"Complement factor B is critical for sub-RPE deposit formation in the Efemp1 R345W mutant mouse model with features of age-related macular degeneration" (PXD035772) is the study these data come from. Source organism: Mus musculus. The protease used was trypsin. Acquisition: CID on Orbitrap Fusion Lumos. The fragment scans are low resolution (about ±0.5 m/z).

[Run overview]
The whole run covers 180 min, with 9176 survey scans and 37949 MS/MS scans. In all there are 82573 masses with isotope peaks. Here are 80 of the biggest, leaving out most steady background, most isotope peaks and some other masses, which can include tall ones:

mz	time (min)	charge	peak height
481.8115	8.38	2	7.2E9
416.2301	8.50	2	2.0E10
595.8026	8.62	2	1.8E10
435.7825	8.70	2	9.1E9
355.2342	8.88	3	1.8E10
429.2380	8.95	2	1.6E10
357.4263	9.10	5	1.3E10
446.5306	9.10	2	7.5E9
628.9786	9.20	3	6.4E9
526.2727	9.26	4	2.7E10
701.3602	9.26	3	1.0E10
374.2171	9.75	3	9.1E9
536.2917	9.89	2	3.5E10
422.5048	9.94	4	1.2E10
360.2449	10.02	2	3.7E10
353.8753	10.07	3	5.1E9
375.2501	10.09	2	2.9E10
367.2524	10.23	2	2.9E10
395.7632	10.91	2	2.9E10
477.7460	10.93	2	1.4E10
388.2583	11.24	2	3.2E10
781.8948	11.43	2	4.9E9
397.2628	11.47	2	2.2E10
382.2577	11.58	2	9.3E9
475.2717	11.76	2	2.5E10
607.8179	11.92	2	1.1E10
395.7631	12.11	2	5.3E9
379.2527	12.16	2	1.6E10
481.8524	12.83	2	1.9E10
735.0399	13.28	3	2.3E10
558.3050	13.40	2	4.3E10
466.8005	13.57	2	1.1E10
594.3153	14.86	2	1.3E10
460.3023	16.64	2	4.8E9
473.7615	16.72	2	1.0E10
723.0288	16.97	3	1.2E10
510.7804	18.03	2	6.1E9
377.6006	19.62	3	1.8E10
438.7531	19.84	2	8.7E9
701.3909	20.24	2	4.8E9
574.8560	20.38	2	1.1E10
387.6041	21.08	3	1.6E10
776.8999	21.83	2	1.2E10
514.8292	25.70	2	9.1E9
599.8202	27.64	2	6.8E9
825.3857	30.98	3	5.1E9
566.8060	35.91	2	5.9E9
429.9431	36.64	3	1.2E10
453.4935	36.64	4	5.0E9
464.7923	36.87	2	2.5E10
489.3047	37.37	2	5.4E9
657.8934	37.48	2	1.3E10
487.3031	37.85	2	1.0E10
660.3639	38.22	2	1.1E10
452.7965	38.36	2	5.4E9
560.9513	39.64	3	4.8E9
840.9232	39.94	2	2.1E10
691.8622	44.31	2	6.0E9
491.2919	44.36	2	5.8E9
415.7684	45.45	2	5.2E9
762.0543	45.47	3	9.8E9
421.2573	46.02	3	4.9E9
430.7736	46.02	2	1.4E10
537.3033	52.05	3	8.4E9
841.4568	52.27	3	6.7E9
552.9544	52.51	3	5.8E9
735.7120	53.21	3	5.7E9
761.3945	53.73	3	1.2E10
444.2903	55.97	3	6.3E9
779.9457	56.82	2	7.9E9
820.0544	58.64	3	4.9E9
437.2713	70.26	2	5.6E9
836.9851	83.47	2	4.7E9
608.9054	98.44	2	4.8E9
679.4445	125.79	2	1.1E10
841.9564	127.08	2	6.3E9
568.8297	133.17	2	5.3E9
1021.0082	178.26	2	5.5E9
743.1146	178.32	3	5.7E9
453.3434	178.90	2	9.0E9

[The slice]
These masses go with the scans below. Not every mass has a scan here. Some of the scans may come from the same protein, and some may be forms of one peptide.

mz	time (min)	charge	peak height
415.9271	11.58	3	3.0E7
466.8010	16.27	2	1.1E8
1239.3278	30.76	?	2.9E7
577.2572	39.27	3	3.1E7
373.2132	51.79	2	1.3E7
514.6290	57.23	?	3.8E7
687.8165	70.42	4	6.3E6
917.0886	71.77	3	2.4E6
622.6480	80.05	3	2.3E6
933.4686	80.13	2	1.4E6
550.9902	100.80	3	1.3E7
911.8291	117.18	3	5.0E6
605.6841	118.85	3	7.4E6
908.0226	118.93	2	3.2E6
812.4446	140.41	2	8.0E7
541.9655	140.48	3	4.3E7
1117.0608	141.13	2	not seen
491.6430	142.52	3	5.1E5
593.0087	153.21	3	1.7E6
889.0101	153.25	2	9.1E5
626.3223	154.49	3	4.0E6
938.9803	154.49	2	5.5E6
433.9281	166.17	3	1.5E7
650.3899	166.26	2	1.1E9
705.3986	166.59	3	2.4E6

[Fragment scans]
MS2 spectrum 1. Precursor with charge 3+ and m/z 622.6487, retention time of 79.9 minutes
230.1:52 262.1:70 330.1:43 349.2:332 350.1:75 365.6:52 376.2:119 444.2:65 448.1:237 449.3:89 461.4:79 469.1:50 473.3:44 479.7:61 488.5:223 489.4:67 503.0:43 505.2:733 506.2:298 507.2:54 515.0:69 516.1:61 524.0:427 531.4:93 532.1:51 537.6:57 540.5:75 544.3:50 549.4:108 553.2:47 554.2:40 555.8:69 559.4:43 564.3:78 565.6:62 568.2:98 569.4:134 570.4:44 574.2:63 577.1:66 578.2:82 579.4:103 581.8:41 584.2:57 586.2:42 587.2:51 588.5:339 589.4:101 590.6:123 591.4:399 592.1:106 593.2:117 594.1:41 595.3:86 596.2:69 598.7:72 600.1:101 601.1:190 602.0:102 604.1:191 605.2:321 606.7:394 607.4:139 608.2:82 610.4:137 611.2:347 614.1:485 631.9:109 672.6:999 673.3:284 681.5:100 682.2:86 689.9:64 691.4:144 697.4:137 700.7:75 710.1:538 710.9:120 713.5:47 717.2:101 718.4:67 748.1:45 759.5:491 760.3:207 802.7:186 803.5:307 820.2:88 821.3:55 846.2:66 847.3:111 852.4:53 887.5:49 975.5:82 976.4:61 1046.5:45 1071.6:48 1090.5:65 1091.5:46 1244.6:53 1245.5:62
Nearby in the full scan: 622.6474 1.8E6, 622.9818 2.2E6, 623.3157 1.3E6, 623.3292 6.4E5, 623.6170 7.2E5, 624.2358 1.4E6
Rank 1: (+229.16)-TLSGEEEAESVGVSSR (0.99)
Source protein: BLOC-1-related complex subunit 6 (Borcs6, Q9D6W8)
Fragment annotation: 262.1 (y2), 349.2 (y3), 350.1 (y3 iso1), 444.2 (b2), 448.1 (y4), 449.3 (y4 iso1), 505.2 (y5), 506.2 (y5 iso1), 524.0 (b8²⁺), 531.4 (b3), 579.4 (b9-H2O²⁺), 588.5 (b9²⁺ or b4), 604.1 (y6), 631.9 (b10²⁺), 672.6 (b11-H2O²⁺), 673.3 (y7-H2O), 681.5 (b11²⁺), 691.4 (y7), 710.1 (b12²⁺), 717.2 (b5), 759.5 (b13²⁺), 820.2 (y8), 821.3 (y8 iso1), 975.5 (b7), 976.4 (b7 iso1), 1046.5 (b8)

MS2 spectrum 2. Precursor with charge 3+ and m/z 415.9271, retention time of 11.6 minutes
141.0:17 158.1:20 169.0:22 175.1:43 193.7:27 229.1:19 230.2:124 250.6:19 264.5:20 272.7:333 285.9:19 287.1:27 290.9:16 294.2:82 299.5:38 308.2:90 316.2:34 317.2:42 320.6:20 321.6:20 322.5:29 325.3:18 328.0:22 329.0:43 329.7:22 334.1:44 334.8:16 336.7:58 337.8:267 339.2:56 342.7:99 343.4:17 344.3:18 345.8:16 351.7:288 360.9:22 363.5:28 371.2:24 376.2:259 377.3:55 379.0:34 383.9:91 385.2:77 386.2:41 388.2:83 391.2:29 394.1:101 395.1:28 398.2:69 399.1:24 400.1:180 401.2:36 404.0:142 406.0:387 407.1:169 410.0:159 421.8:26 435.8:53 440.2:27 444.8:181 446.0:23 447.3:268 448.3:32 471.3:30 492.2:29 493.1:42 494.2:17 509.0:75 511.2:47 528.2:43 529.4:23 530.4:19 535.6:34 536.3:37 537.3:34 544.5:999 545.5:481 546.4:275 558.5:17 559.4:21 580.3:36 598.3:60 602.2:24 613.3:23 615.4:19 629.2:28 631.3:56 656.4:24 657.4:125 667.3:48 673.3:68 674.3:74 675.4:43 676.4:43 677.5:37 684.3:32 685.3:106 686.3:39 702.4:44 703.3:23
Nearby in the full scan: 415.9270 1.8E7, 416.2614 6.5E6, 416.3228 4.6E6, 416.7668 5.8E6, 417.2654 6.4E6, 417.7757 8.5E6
Rank 1: (+229.16)-RAASSPAK(+229.16) (0.95)
Source protein: Adiponectin receptor protein 1 (Adipor1, Q91VH1)
Fragment annotation: 272.7 (y3²⁺), 308.2 (b4²⁺), 342.7 (b5-H2O²⁺), 351.7 (b5²⁺), 376.2 (y1), 377.3 (y1 iso1), 400.1 (b6²⁺), 410.0 (precursor-H2O³⁺), 447.3 (y2), 448.3 (y2 iso1), 528.2 (b3), 544.5 (y3), 545.5 (y3 iso1), 631.3 (y4), 702.4 (b5), 703.3 (b5 iso1)

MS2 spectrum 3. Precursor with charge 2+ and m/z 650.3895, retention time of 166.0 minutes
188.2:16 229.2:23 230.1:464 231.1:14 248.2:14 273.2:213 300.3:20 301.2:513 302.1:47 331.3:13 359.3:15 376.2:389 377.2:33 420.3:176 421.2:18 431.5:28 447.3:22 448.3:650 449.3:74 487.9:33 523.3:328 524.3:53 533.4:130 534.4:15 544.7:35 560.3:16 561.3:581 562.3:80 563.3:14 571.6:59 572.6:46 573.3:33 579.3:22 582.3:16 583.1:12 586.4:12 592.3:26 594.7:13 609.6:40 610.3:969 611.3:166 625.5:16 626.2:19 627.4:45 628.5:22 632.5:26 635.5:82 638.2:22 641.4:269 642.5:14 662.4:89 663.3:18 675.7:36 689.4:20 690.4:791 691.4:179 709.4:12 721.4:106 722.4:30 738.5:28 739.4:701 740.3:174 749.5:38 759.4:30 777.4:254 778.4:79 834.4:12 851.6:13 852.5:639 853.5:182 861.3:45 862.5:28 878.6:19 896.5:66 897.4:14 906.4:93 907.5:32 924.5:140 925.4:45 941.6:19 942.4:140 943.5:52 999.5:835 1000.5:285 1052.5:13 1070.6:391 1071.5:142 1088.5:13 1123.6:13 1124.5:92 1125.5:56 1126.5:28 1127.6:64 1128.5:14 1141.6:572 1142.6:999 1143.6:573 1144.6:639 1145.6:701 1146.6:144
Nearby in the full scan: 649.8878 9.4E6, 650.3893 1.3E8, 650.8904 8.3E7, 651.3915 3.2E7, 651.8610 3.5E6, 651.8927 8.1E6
Rank 1: (+229.16)-AFLESFK(+229.16) (0.99)
Source protein: Peripherin-2 (Prph2, P15499)
Fragment annotation: 273.2 (a1), 301.2 (b1), 376.2 (y1), 377.2 (y1 iso1), 420.3 (a2), 448.3 (b2), 449.3 (b2 iso1), 523.3 (y2), 524.3 (y2 iso1), 533.4 (a3), 561.3 (b3), 562.3 (b3 iso1), 592.3 (y3-H2O), 610.3 (y3), 611.3 (y3 iso1), 641.4 (precursor-H2O²⁺), 662.4 (a4), 690.4 (b4), 691.4 (b4 iso1), 721.4 (y4-H2O), 739.4 (y4), 740.3 (y4 iso1), 749.5 (a5), 759.4 (b5-H2O), 777.4 (b5), 778.4 (b5 iso1), 852.5 (y5), 853.5 (y5 iso1), 896.5 (a6), 906.4 (b6-H2O), 924.5 (b6), 925.4 (b6 iso1), 999.5 (y6), 1000.5 (y6 iso1)

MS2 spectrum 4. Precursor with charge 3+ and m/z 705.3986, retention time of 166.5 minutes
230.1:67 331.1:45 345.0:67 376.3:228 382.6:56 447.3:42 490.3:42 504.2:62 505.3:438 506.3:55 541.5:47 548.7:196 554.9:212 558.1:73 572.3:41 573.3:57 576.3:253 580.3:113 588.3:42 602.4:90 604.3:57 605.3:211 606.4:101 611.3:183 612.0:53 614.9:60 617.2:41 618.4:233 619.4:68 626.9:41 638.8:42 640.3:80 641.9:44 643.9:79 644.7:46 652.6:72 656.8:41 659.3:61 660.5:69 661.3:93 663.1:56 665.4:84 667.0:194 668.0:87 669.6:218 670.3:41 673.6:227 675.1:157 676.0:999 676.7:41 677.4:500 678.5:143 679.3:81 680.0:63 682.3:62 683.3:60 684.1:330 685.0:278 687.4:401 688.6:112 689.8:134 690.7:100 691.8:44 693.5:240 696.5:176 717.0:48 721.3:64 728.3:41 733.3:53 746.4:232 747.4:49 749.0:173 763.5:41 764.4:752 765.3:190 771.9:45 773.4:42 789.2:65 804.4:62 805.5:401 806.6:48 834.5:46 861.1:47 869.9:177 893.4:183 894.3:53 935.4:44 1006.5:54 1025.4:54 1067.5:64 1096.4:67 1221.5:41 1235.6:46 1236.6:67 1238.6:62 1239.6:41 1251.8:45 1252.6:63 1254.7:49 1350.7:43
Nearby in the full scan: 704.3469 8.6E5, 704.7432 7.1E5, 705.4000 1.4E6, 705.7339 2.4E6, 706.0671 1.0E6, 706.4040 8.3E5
Rank 1: (+229.16)-FGLISSTAYAQEIQK(+229.16) (0.45); or (+229.16)-QDEVLQARAQELQK(+229.16) (0.20); or (+229.16)-TPYK(+229.16)SQADSTAEK(+229.16) at M+1 (0.10)
Source protein: Nuclear factor interleukin-3-regulated protein (Nfil3, O08750), if the peptide is right
Fragment annotation under the best match: 376.3 (y1), 554.9 (y7²⁺), 576.3 (b9-H2O²⁺), 660.5 (b4), 684.1 (y10²⁺), 746.4 (y4), 805.5 (b13²⁺), 834.5 (b6), 869.9 (b14²⁺ or y14²⁺), 935.4 (b7), 1006.5 (b8)

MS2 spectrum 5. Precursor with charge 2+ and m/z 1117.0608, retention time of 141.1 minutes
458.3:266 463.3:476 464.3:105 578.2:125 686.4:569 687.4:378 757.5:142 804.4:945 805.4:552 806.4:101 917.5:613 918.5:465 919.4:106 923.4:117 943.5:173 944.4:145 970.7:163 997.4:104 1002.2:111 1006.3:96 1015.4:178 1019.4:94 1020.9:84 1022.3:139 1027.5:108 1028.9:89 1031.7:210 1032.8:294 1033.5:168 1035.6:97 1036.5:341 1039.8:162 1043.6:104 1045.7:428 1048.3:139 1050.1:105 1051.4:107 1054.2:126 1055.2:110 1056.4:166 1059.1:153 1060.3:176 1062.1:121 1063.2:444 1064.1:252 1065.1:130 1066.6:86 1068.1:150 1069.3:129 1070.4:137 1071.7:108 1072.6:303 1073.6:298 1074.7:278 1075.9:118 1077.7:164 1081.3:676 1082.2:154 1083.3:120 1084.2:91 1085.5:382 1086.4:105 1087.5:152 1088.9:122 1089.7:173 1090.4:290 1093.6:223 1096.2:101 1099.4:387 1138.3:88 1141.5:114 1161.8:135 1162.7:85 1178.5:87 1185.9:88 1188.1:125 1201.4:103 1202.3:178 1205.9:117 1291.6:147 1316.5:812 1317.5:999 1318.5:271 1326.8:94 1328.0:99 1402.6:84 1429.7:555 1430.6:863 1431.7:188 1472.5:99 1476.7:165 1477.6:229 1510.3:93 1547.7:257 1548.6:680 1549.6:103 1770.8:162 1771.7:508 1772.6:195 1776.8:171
Rank 1: (+229.16)-IDLDAGEEEDIPEDSK(+229.16) (0.99)
Source protein: Sodium/glucose cotransporter 1 (Slc5a1, Q8C3K6)
Fragment annotation: 458.3 (b2), 463.3 (y2), 464.3 (y2 iso1), 578.2 (y3), 686.4 (b4), 757.5 (b5), 804.4 (y5), 805.4 (y5 iso1), 917.5 (y6), 943.5 (b7), 1072.6 (b8), 1316.5 (b10), 1402.6 (y10-NH3), 1429.7 (b11), 1476.7 (y11), 1547.7 (y12), 1770.8 (b14)

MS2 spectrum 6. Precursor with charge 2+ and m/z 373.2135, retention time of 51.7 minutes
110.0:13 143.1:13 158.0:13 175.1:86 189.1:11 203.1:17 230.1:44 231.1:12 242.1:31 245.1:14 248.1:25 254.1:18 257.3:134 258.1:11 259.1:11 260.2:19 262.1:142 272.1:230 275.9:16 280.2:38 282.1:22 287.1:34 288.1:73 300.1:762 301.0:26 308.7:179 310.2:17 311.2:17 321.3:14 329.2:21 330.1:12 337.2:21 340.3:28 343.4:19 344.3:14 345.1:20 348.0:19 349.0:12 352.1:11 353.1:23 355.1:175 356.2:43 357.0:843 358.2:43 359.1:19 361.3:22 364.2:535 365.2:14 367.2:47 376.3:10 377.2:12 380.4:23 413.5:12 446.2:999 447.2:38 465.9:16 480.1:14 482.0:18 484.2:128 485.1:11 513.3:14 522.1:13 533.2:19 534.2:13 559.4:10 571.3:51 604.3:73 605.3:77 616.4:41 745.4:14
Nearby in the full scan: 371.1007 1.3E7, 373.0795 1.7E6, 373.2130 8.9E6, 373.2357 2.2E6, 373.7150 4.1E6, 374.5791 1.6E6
Rank 1: (+42.01)-SGIALSR (0.65)
Source protein: SUMO-conjugating enzyme UBC9 (Ube2i, P63280), if the peptide is right
Fragment annotation: 175.1 (y1), 262.1 (y2), 272.1 (a3), 280.2 (y5²⁺), 282.1 (b3-H2O), 300.1 (b3), 308.7 (y6²⁺), 353.1 (b4-H2O), 364.2 (precursor-H2O²⁺), 446.2 (y4), 447.2 (y4 iso1), 484.2 (b5), 485.1 (b5 iso1), 571.3 (b6), 616.4 (y6)

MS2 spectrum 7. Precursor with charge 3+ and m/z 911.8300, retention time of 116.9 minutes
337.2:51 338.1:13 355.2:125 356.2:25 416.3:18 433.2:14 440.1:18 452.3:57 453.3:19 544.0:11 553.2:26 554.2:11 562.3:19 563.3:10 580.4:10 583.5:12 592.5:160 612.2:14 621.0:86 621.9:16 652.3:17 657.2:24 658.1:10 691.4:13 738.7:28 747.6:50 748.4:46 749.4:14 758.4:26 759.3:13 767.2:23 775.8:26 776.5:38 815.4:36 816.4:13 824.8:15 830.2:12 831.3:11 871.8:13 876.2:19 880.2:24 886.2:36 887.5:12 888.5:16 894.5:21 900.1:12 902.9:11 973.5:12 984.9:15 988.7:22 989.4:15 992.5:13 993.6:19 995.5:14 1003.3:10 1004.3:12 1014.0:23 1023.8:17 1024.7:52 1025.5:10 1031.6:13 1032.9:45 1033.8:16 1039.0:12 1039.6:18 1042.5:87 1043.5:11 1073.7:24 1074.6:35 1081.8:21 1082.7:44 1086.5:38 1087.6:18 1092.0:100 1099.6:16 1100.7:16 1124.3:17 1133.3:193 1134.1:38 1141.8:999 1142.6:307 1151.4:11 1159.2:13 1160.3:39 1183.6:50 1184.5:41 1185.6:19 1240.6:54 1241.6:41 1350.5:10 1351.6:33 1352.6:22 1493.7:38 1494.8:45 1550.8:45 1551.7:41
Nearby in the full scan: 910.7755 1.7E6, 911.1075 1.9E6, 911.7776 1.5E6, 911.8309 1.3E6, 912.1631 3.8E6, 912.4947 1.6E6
Rank 1: unidentified

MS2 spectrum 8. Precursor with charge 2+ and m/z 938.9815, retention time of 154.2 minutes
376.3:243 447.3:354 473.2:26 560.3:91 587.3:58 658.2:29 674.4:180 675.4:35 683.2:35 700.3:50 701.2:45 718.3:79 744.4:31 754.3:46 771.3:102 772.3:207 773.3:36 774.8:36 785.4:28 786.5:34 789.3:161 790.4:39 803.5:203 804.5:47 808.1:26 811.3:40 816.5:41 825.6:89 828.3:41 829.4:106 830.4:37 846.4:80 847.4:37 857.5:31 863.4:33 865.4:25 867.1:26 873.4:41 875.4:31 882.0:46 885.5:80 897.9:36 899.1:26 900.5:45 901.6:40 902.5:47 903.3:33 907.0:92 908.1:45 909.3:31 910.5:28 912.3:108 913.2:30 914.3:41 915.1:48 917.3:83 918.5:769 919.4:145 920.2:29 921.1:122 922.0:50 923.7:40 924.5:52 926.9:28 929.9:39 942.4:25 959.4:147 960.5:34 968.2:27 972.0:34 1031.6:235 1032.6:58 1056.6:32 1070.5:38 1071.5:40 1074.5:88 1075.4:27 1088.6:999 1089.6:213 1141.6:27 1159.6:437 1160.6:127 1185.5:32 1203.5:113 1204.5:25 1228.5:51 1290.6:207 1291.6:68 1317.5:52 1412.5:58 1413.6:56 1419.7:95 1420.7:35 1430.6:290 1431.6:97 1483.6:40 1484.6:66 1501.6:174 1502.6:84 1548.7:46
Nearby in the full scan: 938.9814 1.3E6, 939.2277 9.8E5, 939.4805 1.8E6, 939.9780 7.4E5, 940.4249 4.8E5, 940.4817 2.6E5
Rank 1: NLTEEMAGLDENIAK(+229.16) (0.99)
Source protein: Myosin-4 (Myh4, Q5SX39) (or a close relative)
Fragment annotation: 376.3 (y1), 447.3 (y2), 560.3 (y3), 587.3 (b5), 674.4 (y4), 675.4 (y4 iso1), 700.3 (b6-H2O), 718.3 (b6), 771.3 (b7-H2O), 772.3 (b7-NH3), 773.3 (b7-NH3 iso1), 785.4 (y5-H2O), 786.5 (y5-NH3), 789.3 (b7), 790.4 (b7 iso1), 803.5 (y5), 804.5 (y5 iso1), 825.6 (y13²⁺), 828.3 (b8-H2O), 829.4 (b8-NH3), 830.4 (b8-NH3 iso1), 846.4 (b8), 847.4 (b8 iso1), 882.0 (y14²⁺), 900.5 (y6-H2O), 918.5 (y6), 919.4 (y6 iso1), 942.4 (b9-NH3), 959.4 (b9), 960.5 (b9 iso1), 1031.6 (y7), 1032.6 (y7 iso1), 1070.5 (y8-H2O), 1074.5 (b10), 1075.4 (b10 iso1), 1088.6 (y8), 1089.6 (y8 iso1), 1141.6 (y9-H2O), 1159.6 (y9), 1160.6 (y9 iso1), 1185.5 (b11-H2O), 1203.5 (b11), 1204.5 (b11 iso1), 1290.6 (y10), 1291.6 (y10 iso1), 1317.5 (b12), 1412.5 (b13-H2O), 1419.7 (y11), 1420.7 (y11 iso1), 1430.6 (b13), 1431.6 (b13 iso1), 1483.6 (b14-H2O), 1484.6 (b14-NH3), 1501.6 (b14), 1502.6 (b14 iso1), 1548.7 (y12)

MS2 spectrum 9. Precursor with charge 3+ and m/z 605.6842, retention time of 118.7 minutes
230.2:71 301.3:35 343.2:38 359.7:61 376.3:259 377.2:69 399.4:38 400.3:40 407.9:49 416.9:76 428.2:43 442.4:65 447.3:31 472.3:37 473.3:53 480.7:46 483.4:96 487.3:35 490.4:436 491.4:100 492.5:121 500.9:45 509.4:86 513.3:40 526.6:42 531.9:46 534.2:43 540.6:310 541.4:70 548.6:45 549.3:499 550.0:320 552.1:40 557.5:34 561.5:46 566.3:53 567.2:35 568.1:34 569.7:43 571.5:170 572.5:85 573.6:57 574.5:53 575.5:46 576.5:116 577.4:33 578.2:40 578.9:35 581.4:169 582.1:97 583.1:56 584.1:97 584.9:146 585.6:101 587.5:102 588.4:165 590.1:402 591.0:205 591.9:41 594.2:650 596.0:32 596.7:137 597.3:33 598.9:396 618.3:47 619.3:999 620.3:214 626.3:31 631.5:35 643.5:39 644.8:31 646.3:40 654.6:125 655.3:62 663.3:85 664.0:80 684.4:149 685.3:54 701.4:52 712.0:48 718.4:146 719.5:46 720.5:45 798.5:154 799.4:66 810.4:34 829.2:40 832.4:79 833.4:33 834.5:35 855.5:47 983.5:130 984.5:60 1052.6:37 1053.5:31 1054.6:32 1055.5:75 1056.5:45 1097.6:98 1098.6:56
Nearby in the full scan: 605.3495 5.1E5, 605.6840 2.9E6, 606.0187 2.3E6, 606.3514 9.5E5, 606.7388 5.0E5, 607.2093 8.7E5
Rank 1: (+229.16)-LVEINGQNVENK(+229.16) (0.99)
Source protein: Unconventional myosin-XVIIIa (Myo18a, Q9JMH9)
Fragment annotation: 343.2 (b1), 376.3 (y1), 377.2 (y1 iso1), 442.4 (b2), 473.3 (y2-NH3), 483.4 (b7-H2O²⁺), 490.4 (y2), 491.4 (y2 iso1), 492.5 (b7²⁺), 509.4 (y7²⁺), 540.6 (b8-H2O²⁺), 549.3 (b8²⁺), 566.3 (y8²⁺), 571.5 (b3), 572.5 (b3 iso1), 590.1 (b9-H2O²⁺), 598.9 (b9²⁺), 619.3 (y3), 620.3 (y3 iso1), 663.3 (b10²⁺), 684.4 (b4), 685.3 (b4 iso1), 701.4 (y4-NH3), 718.4 (y4), 719.5 (y4 iso1), 798.5 (b5), 799.4 (b5 iso1), 832.4 (y5), 833.4 (y5 iso1), 855.5 (b6), 983.5 (b7), 984.5 (b7 iso1), 1097.6 (b8), 1098.6 (b8 iso1)

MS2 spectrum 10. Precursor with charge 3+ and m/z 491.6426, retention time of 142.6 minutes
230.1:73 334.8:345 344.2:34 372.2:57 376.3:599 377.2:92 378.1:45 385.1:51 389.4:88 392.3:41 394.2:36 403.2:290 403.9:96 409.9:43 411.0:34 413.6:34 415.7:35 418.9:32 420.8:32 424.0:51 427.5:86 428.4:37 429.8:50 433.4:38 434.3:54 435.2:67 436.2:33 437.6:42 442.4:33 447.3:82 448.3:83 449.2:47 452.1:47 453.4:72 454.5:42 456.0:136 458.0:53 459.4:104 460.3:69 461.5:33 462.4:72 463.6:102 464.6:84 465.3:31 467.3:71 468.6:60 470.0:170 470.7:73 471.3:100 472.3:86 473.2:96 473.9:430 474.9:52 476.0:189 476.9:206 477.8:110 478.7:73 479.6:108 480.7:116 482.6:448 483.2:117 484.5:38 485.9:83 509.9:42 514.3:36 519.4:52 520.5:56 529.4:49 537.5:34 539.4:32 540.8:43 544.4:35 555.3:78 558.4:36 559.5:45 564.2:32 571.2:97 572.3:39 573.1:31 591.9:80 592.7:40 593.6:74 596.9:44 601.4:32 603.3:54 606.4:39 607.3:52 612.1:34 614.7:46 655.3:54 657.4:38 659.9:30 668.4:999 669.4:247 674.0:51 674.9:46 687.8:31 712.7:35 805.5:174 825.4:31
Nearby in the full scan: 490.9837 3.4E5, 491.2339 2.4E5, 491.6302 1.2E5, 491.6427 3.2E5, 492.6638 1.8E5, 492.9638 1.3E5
Rank 1: (+229.16)-ILVLHPGEIPR (0.90)
Source protein: Protocadherin-15 (Pcdh15, Q99PJ1)
Fragment annotation: 334.8 (y6²⁺), 385.1 (y3), 403.2 (y7²⁺ or b5²⁺), 471.3 (b7-H2O²⁺), 480.7 (b7²⁺), 485.9 (precursor-H2O³⁺), 514.3 (y4), 555.3 (b3), 571.2 (y5), 572.3 (y5 iso1), 668.4 (y6 or b4), 805.5 (b5 or y7)

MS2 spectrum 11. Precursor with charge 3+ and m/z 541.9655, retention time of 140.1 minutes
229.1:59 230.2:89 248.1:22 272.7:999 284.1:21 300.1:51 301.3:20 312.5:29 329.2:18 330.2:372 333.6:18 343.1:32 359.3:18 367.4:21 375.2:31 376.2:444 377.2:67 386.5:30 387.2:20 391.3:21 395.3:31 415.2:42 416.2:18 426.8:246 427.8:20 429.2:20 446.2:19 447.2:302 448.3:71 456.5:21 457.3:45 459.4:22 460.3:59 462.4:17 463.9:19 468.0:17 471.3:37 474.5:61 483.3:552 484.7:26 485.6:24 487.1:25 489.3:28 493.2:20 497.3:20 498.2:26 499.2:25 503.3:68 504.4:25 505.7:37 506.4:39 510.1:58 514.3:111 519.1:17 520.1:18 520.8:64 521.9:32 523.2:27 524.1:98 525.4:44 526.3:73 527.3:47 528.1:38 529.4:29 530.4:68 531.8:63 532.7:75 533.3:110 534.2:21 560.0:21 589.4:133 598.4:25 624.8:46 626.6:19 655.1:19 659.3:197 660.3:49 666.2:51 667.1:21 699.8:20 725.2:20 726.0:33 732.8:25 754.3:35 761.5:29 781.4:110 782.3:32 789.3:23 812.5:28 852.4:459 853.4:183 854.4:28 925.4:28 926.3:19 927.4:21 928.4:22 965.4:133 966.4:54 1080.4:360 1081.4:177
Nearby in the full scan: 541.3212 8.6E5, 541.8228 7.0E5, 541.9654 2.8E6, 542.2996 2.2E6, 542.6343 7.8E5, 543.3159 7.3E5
Rank 1: (+229.16)-IC(+57.02)YDALDPAK(+229.16) (0.99)
Source protein: Peripherin-2 (Prph2, P15499)
Fragment annotation: 272.7 (y3²⁺), 330.2 (y4²⁺), 343.1 (b1), 376.2 (y1), 377.2 (y1 iso1), 426.8 (b5²⁺), 447.2 (y2), 448.3 (y2 iso1), 483.3 (b6²⁺), 503.3 (b2), 504.4 (b2 iso1), 526.3 (y3-H2O), 589.4 (b8²⁺), 659.3 (y4), 660.3 (y4 iso1), 666.2 (b3), 667.1 (b3 iso1), 781.4 (b4), 782.3 (b4 iso1), 852.4 (b5), 853.4 (b5 iso1), 965.4 (b6), 966.4 (b6 iso1), 1080.4 (b7), 1081.4 (b7 iso1)

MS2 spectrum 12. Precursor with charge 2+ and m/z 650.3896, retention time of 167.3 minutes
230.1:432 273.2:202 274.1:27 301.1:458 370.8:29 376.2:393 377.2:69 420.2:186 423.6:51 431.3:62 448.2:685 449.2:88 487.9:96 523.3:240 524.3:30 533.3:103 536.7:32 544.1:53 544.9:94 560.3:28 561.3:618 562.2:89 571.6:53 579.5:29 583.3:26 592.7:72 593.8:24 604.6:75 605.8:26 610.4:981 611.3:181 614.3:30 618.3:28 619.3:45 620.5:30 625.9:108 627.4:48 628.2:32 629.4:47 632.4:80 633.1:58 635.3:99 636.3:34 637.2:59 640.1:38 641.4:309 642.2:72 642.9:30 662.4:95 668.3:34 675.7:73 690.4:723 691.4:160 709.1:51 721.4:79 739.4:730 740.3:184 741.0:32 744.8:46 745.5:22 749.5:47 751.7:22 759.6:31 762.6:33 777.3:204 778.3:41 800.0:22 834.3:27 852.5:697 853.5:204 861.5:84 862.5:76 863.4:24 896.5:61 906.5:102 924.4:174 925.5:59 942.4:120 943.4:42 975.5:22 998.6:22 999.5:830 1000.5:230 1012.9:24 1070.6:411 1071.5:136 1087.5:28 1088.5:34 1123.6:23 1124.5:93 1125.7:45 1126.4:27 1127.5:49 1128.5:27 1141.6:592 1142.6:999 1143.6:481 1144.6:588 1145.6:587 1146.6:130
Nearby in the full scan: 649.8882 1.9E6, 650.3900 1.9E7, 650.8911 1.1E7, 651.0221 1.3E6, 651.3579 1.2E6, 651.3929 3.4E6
Same precursor as scan 3. Recurring here: that scan's b5, b6, y1, y2, y3, y4, y5 and y6.
Rank 1: (+229.16)-AFLESFK(+229.16) (0.99)
Source protein: Peripherin-2 (Prph2, P15499)
Fragment annotation: 273.2 (a1), 301.1 (b1), 376.2 (y1), 377.2 (y1 iso1), 420.2 (a2), 448.2 (b2), 449.2 (b2 iso1), 523.3 (y2), 524.3 (y2 iso1), 533.3 (a3), 561.3 (b3), 562.2 (b3 iso1), 610.4 (y3), 611.3 (y3 iso1), 641.4 (precursor-H2O²⁺), 662.4 (a4), 690.4 (b4), 691.4 (b4 iso1), 721.4 (y4-H2O), 739.4 (y4), 740.3 (y4 iso1), 777.3 (b5), 778.3 (b5 iso1), 852.5 (y5), 853.5 (y5 iso1), 896.5 (a6), 906.5 (b6-H2O), 924.4 (b6), 925.5 (b6 iso1), 999.5 (y6), 1000.5 (y6 iso1)

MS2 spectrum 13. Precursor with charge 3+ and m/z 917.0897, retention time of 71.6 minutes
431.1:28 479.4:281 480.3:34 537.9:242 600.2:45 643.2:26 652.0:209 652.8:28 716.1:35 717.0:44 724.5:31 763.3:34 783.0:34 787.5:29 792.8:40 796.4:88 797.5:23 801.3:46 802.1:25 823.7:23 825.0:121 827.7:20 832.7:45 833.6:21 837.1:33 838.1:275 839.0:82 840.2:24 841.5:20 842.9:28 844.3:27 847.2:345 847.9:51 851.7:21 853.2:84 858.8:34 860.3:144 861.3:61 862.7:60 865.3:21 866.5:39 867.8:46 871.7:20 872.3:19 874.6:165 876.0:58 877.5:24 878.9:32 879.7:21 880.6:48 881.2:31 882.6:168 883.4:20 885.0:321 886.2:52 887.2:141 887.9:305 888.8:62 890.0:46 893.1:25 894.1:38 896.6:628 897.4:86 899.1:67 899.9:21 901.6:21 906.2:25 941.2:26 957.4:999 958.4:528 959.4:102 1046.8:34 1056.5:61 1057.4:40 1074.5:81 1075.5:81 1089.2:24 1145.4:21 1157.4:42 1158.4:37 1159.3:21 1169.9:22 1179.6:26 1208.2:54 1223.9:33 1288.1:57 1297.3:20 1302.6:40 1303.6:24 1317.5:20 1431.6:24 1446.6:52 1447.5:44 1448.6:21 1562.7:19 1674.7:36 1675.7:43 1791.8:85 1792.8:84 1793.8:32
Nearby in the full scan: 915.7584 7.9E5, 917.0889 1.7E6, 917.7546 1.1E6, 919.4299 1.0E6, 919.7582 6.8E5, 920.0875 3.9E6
Rank 1: (+229.16)-RGEQC(+57.02)VDIDEC(+57.02)TVPPYC(+57.02)HQR at M+1 (0.99)
Source protein: EGF-containing fibulin-like extracellular matrix protein 1 (Efemp1, Q8BPB5)
Fragment annotation: 479.4 (y7²⁺), 537.9 (b7²⁺), 600.2 (y4), 652.0 (b9²⁺), 763.3 (y5), 796.4 (b11²⁺), 838.1 (y13²⁺ or b12-H2O²⁺), 847.2 (b12²⁺), 860.3 (y6), 861.3 (y6 iso1), 887.2 (b13-H2O²⁺ or y14-NH3²⁺), 896.6 (b13²⁺), 957.4 (y7), 958.4 (y7 iso1), 1074.5 (b7), 1075.5 (b16²⁺), 1302.6 (b9), 1303.6 (b9 iso1), 1317.5 (y10), 1431.6 (b10), 1446.6 (y11), 1447.5 (y11 iso1), 1675.7 (b12-NH3), 1791.8 (b13), 1792.8 (b13 iso1)

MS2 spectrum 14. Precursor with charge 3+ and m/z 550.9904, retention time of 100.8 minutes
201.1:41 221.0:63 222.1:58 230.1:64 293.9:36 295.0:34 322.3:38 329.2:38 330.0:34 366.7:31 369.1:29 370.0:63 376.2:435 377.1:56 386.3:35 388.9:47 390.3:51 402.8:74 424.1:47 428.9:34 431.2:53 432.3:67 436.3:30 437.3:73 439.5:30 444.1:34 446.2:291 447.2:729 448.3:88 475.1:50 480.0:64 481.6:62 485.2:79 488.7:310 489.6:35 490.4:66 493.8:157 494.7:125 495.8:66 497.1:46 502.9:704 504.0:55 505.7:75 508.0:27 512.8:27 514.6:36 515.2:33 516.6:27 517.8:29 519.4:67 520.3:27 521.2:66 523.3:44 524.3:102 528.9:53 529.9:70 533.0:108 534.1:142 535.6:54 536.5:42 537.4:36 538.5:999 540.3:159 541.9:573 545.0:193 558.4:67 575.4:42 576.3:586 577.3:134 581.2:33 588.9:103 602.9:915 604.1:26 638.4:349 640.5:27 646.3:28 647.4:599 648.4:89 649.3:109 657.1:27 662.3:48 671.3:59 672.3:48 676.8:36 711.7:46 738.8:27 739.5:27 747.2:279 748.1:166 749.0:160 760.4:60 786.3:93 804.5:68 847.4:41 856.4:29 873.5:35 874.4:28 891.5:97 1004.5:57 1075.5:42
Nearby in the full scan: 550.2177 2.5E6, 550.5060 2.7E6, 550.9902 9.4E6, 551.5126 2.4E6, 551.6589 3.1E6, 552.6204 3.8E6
Rank 1: (+229.16)-REAAFSLAEAK(+229.16) (0.99)
Source protein: V-type proton ATPase subunit D (Atp6v1d, P57746)
Fragment annotation: 376.2 (y1), 377.1 (y1 iso1), 386.3 (b1), 446.2 (b6²⁺), 447.2 (y2), 448.3 (y2 iso1), 493.8 (b7-H2O²⁺), 502.9 (b7²⁺), 515.2 (b2), 524.3 (y8-H2O²⁺), 533.0 (y8²⁺), 538.5 (b8²⁺), 545.0 (precursor-H2O³⁺), 576.3 (y3), 577.3 (y3 iso1), 602.9 (b9²⁺), 638.4 (b10²⁺), 647.4 (y4), 648.4 (y4 iso1), 760.4 (y5), 786.3 (b5-H2O), 847.4 (y6), 891.5 (b6), 1004.5 (b7), 1075.5 (b8)

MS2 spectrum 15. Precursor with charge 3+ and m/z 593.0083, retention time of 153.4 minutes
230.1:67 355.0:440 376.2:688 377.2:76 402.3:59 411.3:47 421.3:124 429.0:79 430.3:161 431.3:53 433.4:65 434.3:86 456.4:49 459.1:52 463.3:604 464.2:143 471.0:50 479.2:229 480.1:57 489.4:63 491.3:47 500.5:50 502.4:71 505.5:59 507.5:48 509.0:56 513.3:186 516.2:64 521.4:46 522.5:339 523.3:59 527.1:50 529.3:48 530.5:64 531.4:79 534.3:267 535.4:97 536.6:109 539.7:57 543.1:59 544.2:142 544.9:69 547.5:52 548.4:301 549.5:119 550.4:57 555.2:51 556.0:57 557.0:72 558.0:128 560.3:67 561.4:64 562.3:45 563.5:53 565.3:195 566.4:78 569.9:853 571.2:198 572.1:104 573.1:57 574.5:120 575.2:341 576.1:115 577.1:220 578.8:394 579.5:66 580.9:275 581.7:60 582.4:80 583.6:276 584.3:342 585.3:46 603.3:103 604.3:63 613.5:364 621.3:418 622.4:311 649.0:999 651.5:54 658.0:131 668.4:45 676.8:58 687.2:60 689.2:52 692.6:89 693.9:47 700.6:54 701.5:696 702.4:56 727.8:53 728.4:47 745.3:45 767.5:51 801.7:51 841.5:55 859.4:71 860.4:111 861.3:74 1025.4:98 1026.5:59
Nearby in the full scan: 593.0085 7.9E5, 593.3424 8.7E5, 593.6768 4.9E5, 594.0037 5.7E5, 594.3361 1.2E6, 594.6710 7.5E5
Rank 1: (+229.16)-VAQEAIDSLSASK(+229.16) (0.90)
Source protein: Dual serine/threonine and tyrosine protein kinase (Dstyk, Q6XUX1)
Fragment annotation: 376.2 (y1), 377.2 (y1 iso1), 421.3 (b6²⁺), 463.3 (y2), 464.2 (y2 iso1), 479.2 (b7²⁺), 513.3 (b8-H2O²⁺), 522.5 (b8²⁺), 534.3 (y3), 535.4 (y3 iso1), 569.9 (b9-H2O²⁺), 578.8 (b9²⁺), 603.3 (y4-H2O), 613.5 (b10-H2O²⁺), 621.3 (y4), 649.0 (b11-H2O²⁺), 658.0 (b11²⁺), 701.5 (b12²⁺), 728.4 (b5), 841.5 (b6), 1025.4 (b8-H2O), 1026.5 (b8-H2O iso1)

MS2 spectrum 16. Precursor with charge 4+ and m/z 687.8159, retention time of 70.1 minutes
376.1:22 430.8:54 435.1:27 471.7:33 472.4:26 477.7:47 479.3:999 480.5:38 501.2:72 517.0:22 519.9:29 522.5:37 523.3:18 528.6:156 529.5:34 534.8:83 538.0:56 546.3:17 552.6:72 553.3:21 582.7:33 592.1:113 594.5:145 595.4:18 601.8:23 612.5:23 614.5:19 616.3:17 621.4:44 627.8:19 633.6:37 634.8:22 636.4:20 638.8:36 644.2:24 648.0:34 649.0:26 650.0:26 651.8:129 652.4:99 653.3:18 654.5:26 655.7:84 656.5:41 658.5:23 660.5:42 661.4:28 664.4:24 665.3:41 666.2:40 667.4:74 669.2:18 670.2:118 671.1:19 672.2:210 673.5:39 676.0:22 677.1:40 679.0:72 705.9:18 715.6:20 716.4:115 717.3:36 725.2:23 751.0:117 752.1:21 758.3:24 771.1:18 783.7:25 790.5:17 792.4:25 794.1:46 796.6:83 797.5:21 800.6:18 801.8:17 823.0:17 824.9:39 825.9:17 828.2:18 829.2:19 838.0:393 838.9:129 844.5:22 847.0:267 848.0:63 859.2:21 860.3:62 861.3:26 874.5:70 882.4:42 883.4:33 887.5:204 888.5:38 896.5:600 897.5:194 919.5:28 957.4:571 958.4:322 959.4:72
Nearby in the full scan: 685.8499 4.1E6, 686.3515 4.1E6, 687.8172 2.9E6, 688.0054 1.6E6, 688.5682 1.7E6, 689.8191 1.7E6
Rank 1: (+229.16)-RGEQC(+57.02)VDIDEC(+57.02)TVPPYC(+57.02)HQR (0.90)
Source protein: EGF-containing fibulin-like extracellular matrix protein 1 (Efemp1, Q8BPB5)
Fragment annotation: 479.3 (y7²⁺), 594.5 (b8²⁺), 651.8 (b9²⁺), 716.4 (b10²⁺), 796.6 (b11²⁺), 838.0 (y13²⁺), 847.0 (b12²⁺), 887.5 (b13-H2O²⁺), 896.5 (b13²⁺), 957.4 (y7), 958.4 (y7 iso1)

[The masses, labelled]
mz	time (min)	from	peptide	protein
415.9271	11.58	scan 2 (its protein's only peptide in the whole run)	(+229.16)-RAASSPAK(+229.16)	Adipor1 (rests on one peptide)
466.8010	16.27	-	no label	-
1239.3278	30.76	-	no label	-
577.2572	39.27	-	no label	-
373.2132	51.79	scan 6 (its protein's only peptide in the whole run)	(+42.01)-SGIALSR (uncertain)	Ube2i, if the peptide is right (rests on one peptide)
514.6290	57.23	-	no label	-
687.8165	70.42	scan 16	(+229.16)-RGEQC(+57.02)VDIDEC(+57.02)TVPPYC(+57.02)HQR	Efemp1
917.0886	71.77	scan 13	(+229.16)-RGEQC(+57.02)VDIDEC(+57.02)TVPPYC(+57.02)HQR at M+1	Efemp1
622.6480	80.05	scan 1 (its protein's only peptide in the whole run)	(+229.16)-TLSGEEEAESVGVSSR	Borcs6 (rests on one peptide)
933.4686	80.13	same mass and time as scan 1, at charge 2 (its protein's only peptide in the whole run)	(+229.16)-TLSGEEEAESVGVSSR	Borcs6 (rests on one peptide)
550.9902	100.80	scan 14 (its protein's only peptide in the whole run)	(+229.16)-REAAFSLAEAK(+229.16)	Atp6v1d (rests on one peptide)
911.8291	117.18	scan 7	no label	-
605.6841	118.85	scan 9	(+229.16)-LVEINGQNVENK(+229.16)	Myo18a
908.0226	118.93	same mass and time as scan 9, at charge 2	(+229.16)-LVEINGQNVENK(+229.16)	Myo18a
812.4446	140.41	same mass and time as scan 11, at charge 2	(+229.16)-IC(+57.02)YDALDPAK(+229.16)	Prph2
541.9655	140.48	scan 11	(+229.16)-IC(+57.02)YDALDPAK(+229.16)	Prph2
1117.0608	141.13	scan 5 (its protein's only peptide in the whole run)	(+229.16)-IDLDAGEEEDIPEDSK(+229.16)	Slc5a1 (rests on one peptide)
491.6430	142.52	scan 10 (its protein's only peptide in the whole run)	(+229.16)-ILVLHPGEIPR	Pcdh15 (rests on one peptide)
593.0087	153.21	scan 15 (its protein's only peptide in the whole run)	(+229.16)-VAQEAIDSLSASK(+229.16)	Dstyk (rests on one peptide)
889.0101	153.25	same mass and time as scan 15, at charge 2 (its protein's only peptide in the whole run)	(+229.16)-VAQEAIDSLSASK(+229.16)	Dstyk (rests on one peptide)
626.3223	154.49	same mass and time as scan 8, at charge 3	NLTEEMAGLDENIAK(+229.16)	Myh4 (or a close relative)
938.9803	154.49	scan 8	NLTEEMAGLDENIAK(+229.16)	Myh4 (or a close relative)
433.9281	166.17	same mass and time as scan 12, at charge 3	(+229.16)-AFLESFK(+229.16)	Prph2
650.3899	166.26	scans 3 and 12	(+229.16)-AFLESFK(+229.16)	Prph2
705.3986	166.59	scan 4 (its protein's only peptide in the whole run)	(+229.16)-FGLISSTAYAQEIQK(+229.16) (only a guess)	Nfil3, if the peptide is right (rests on one peptide)

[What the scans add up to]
- Scans 3, 11 and 12: 2 peptides of Peripherin-2 (Prph2, P15499). These scans cover residues 81-90 and 318-324 of its 346 residues.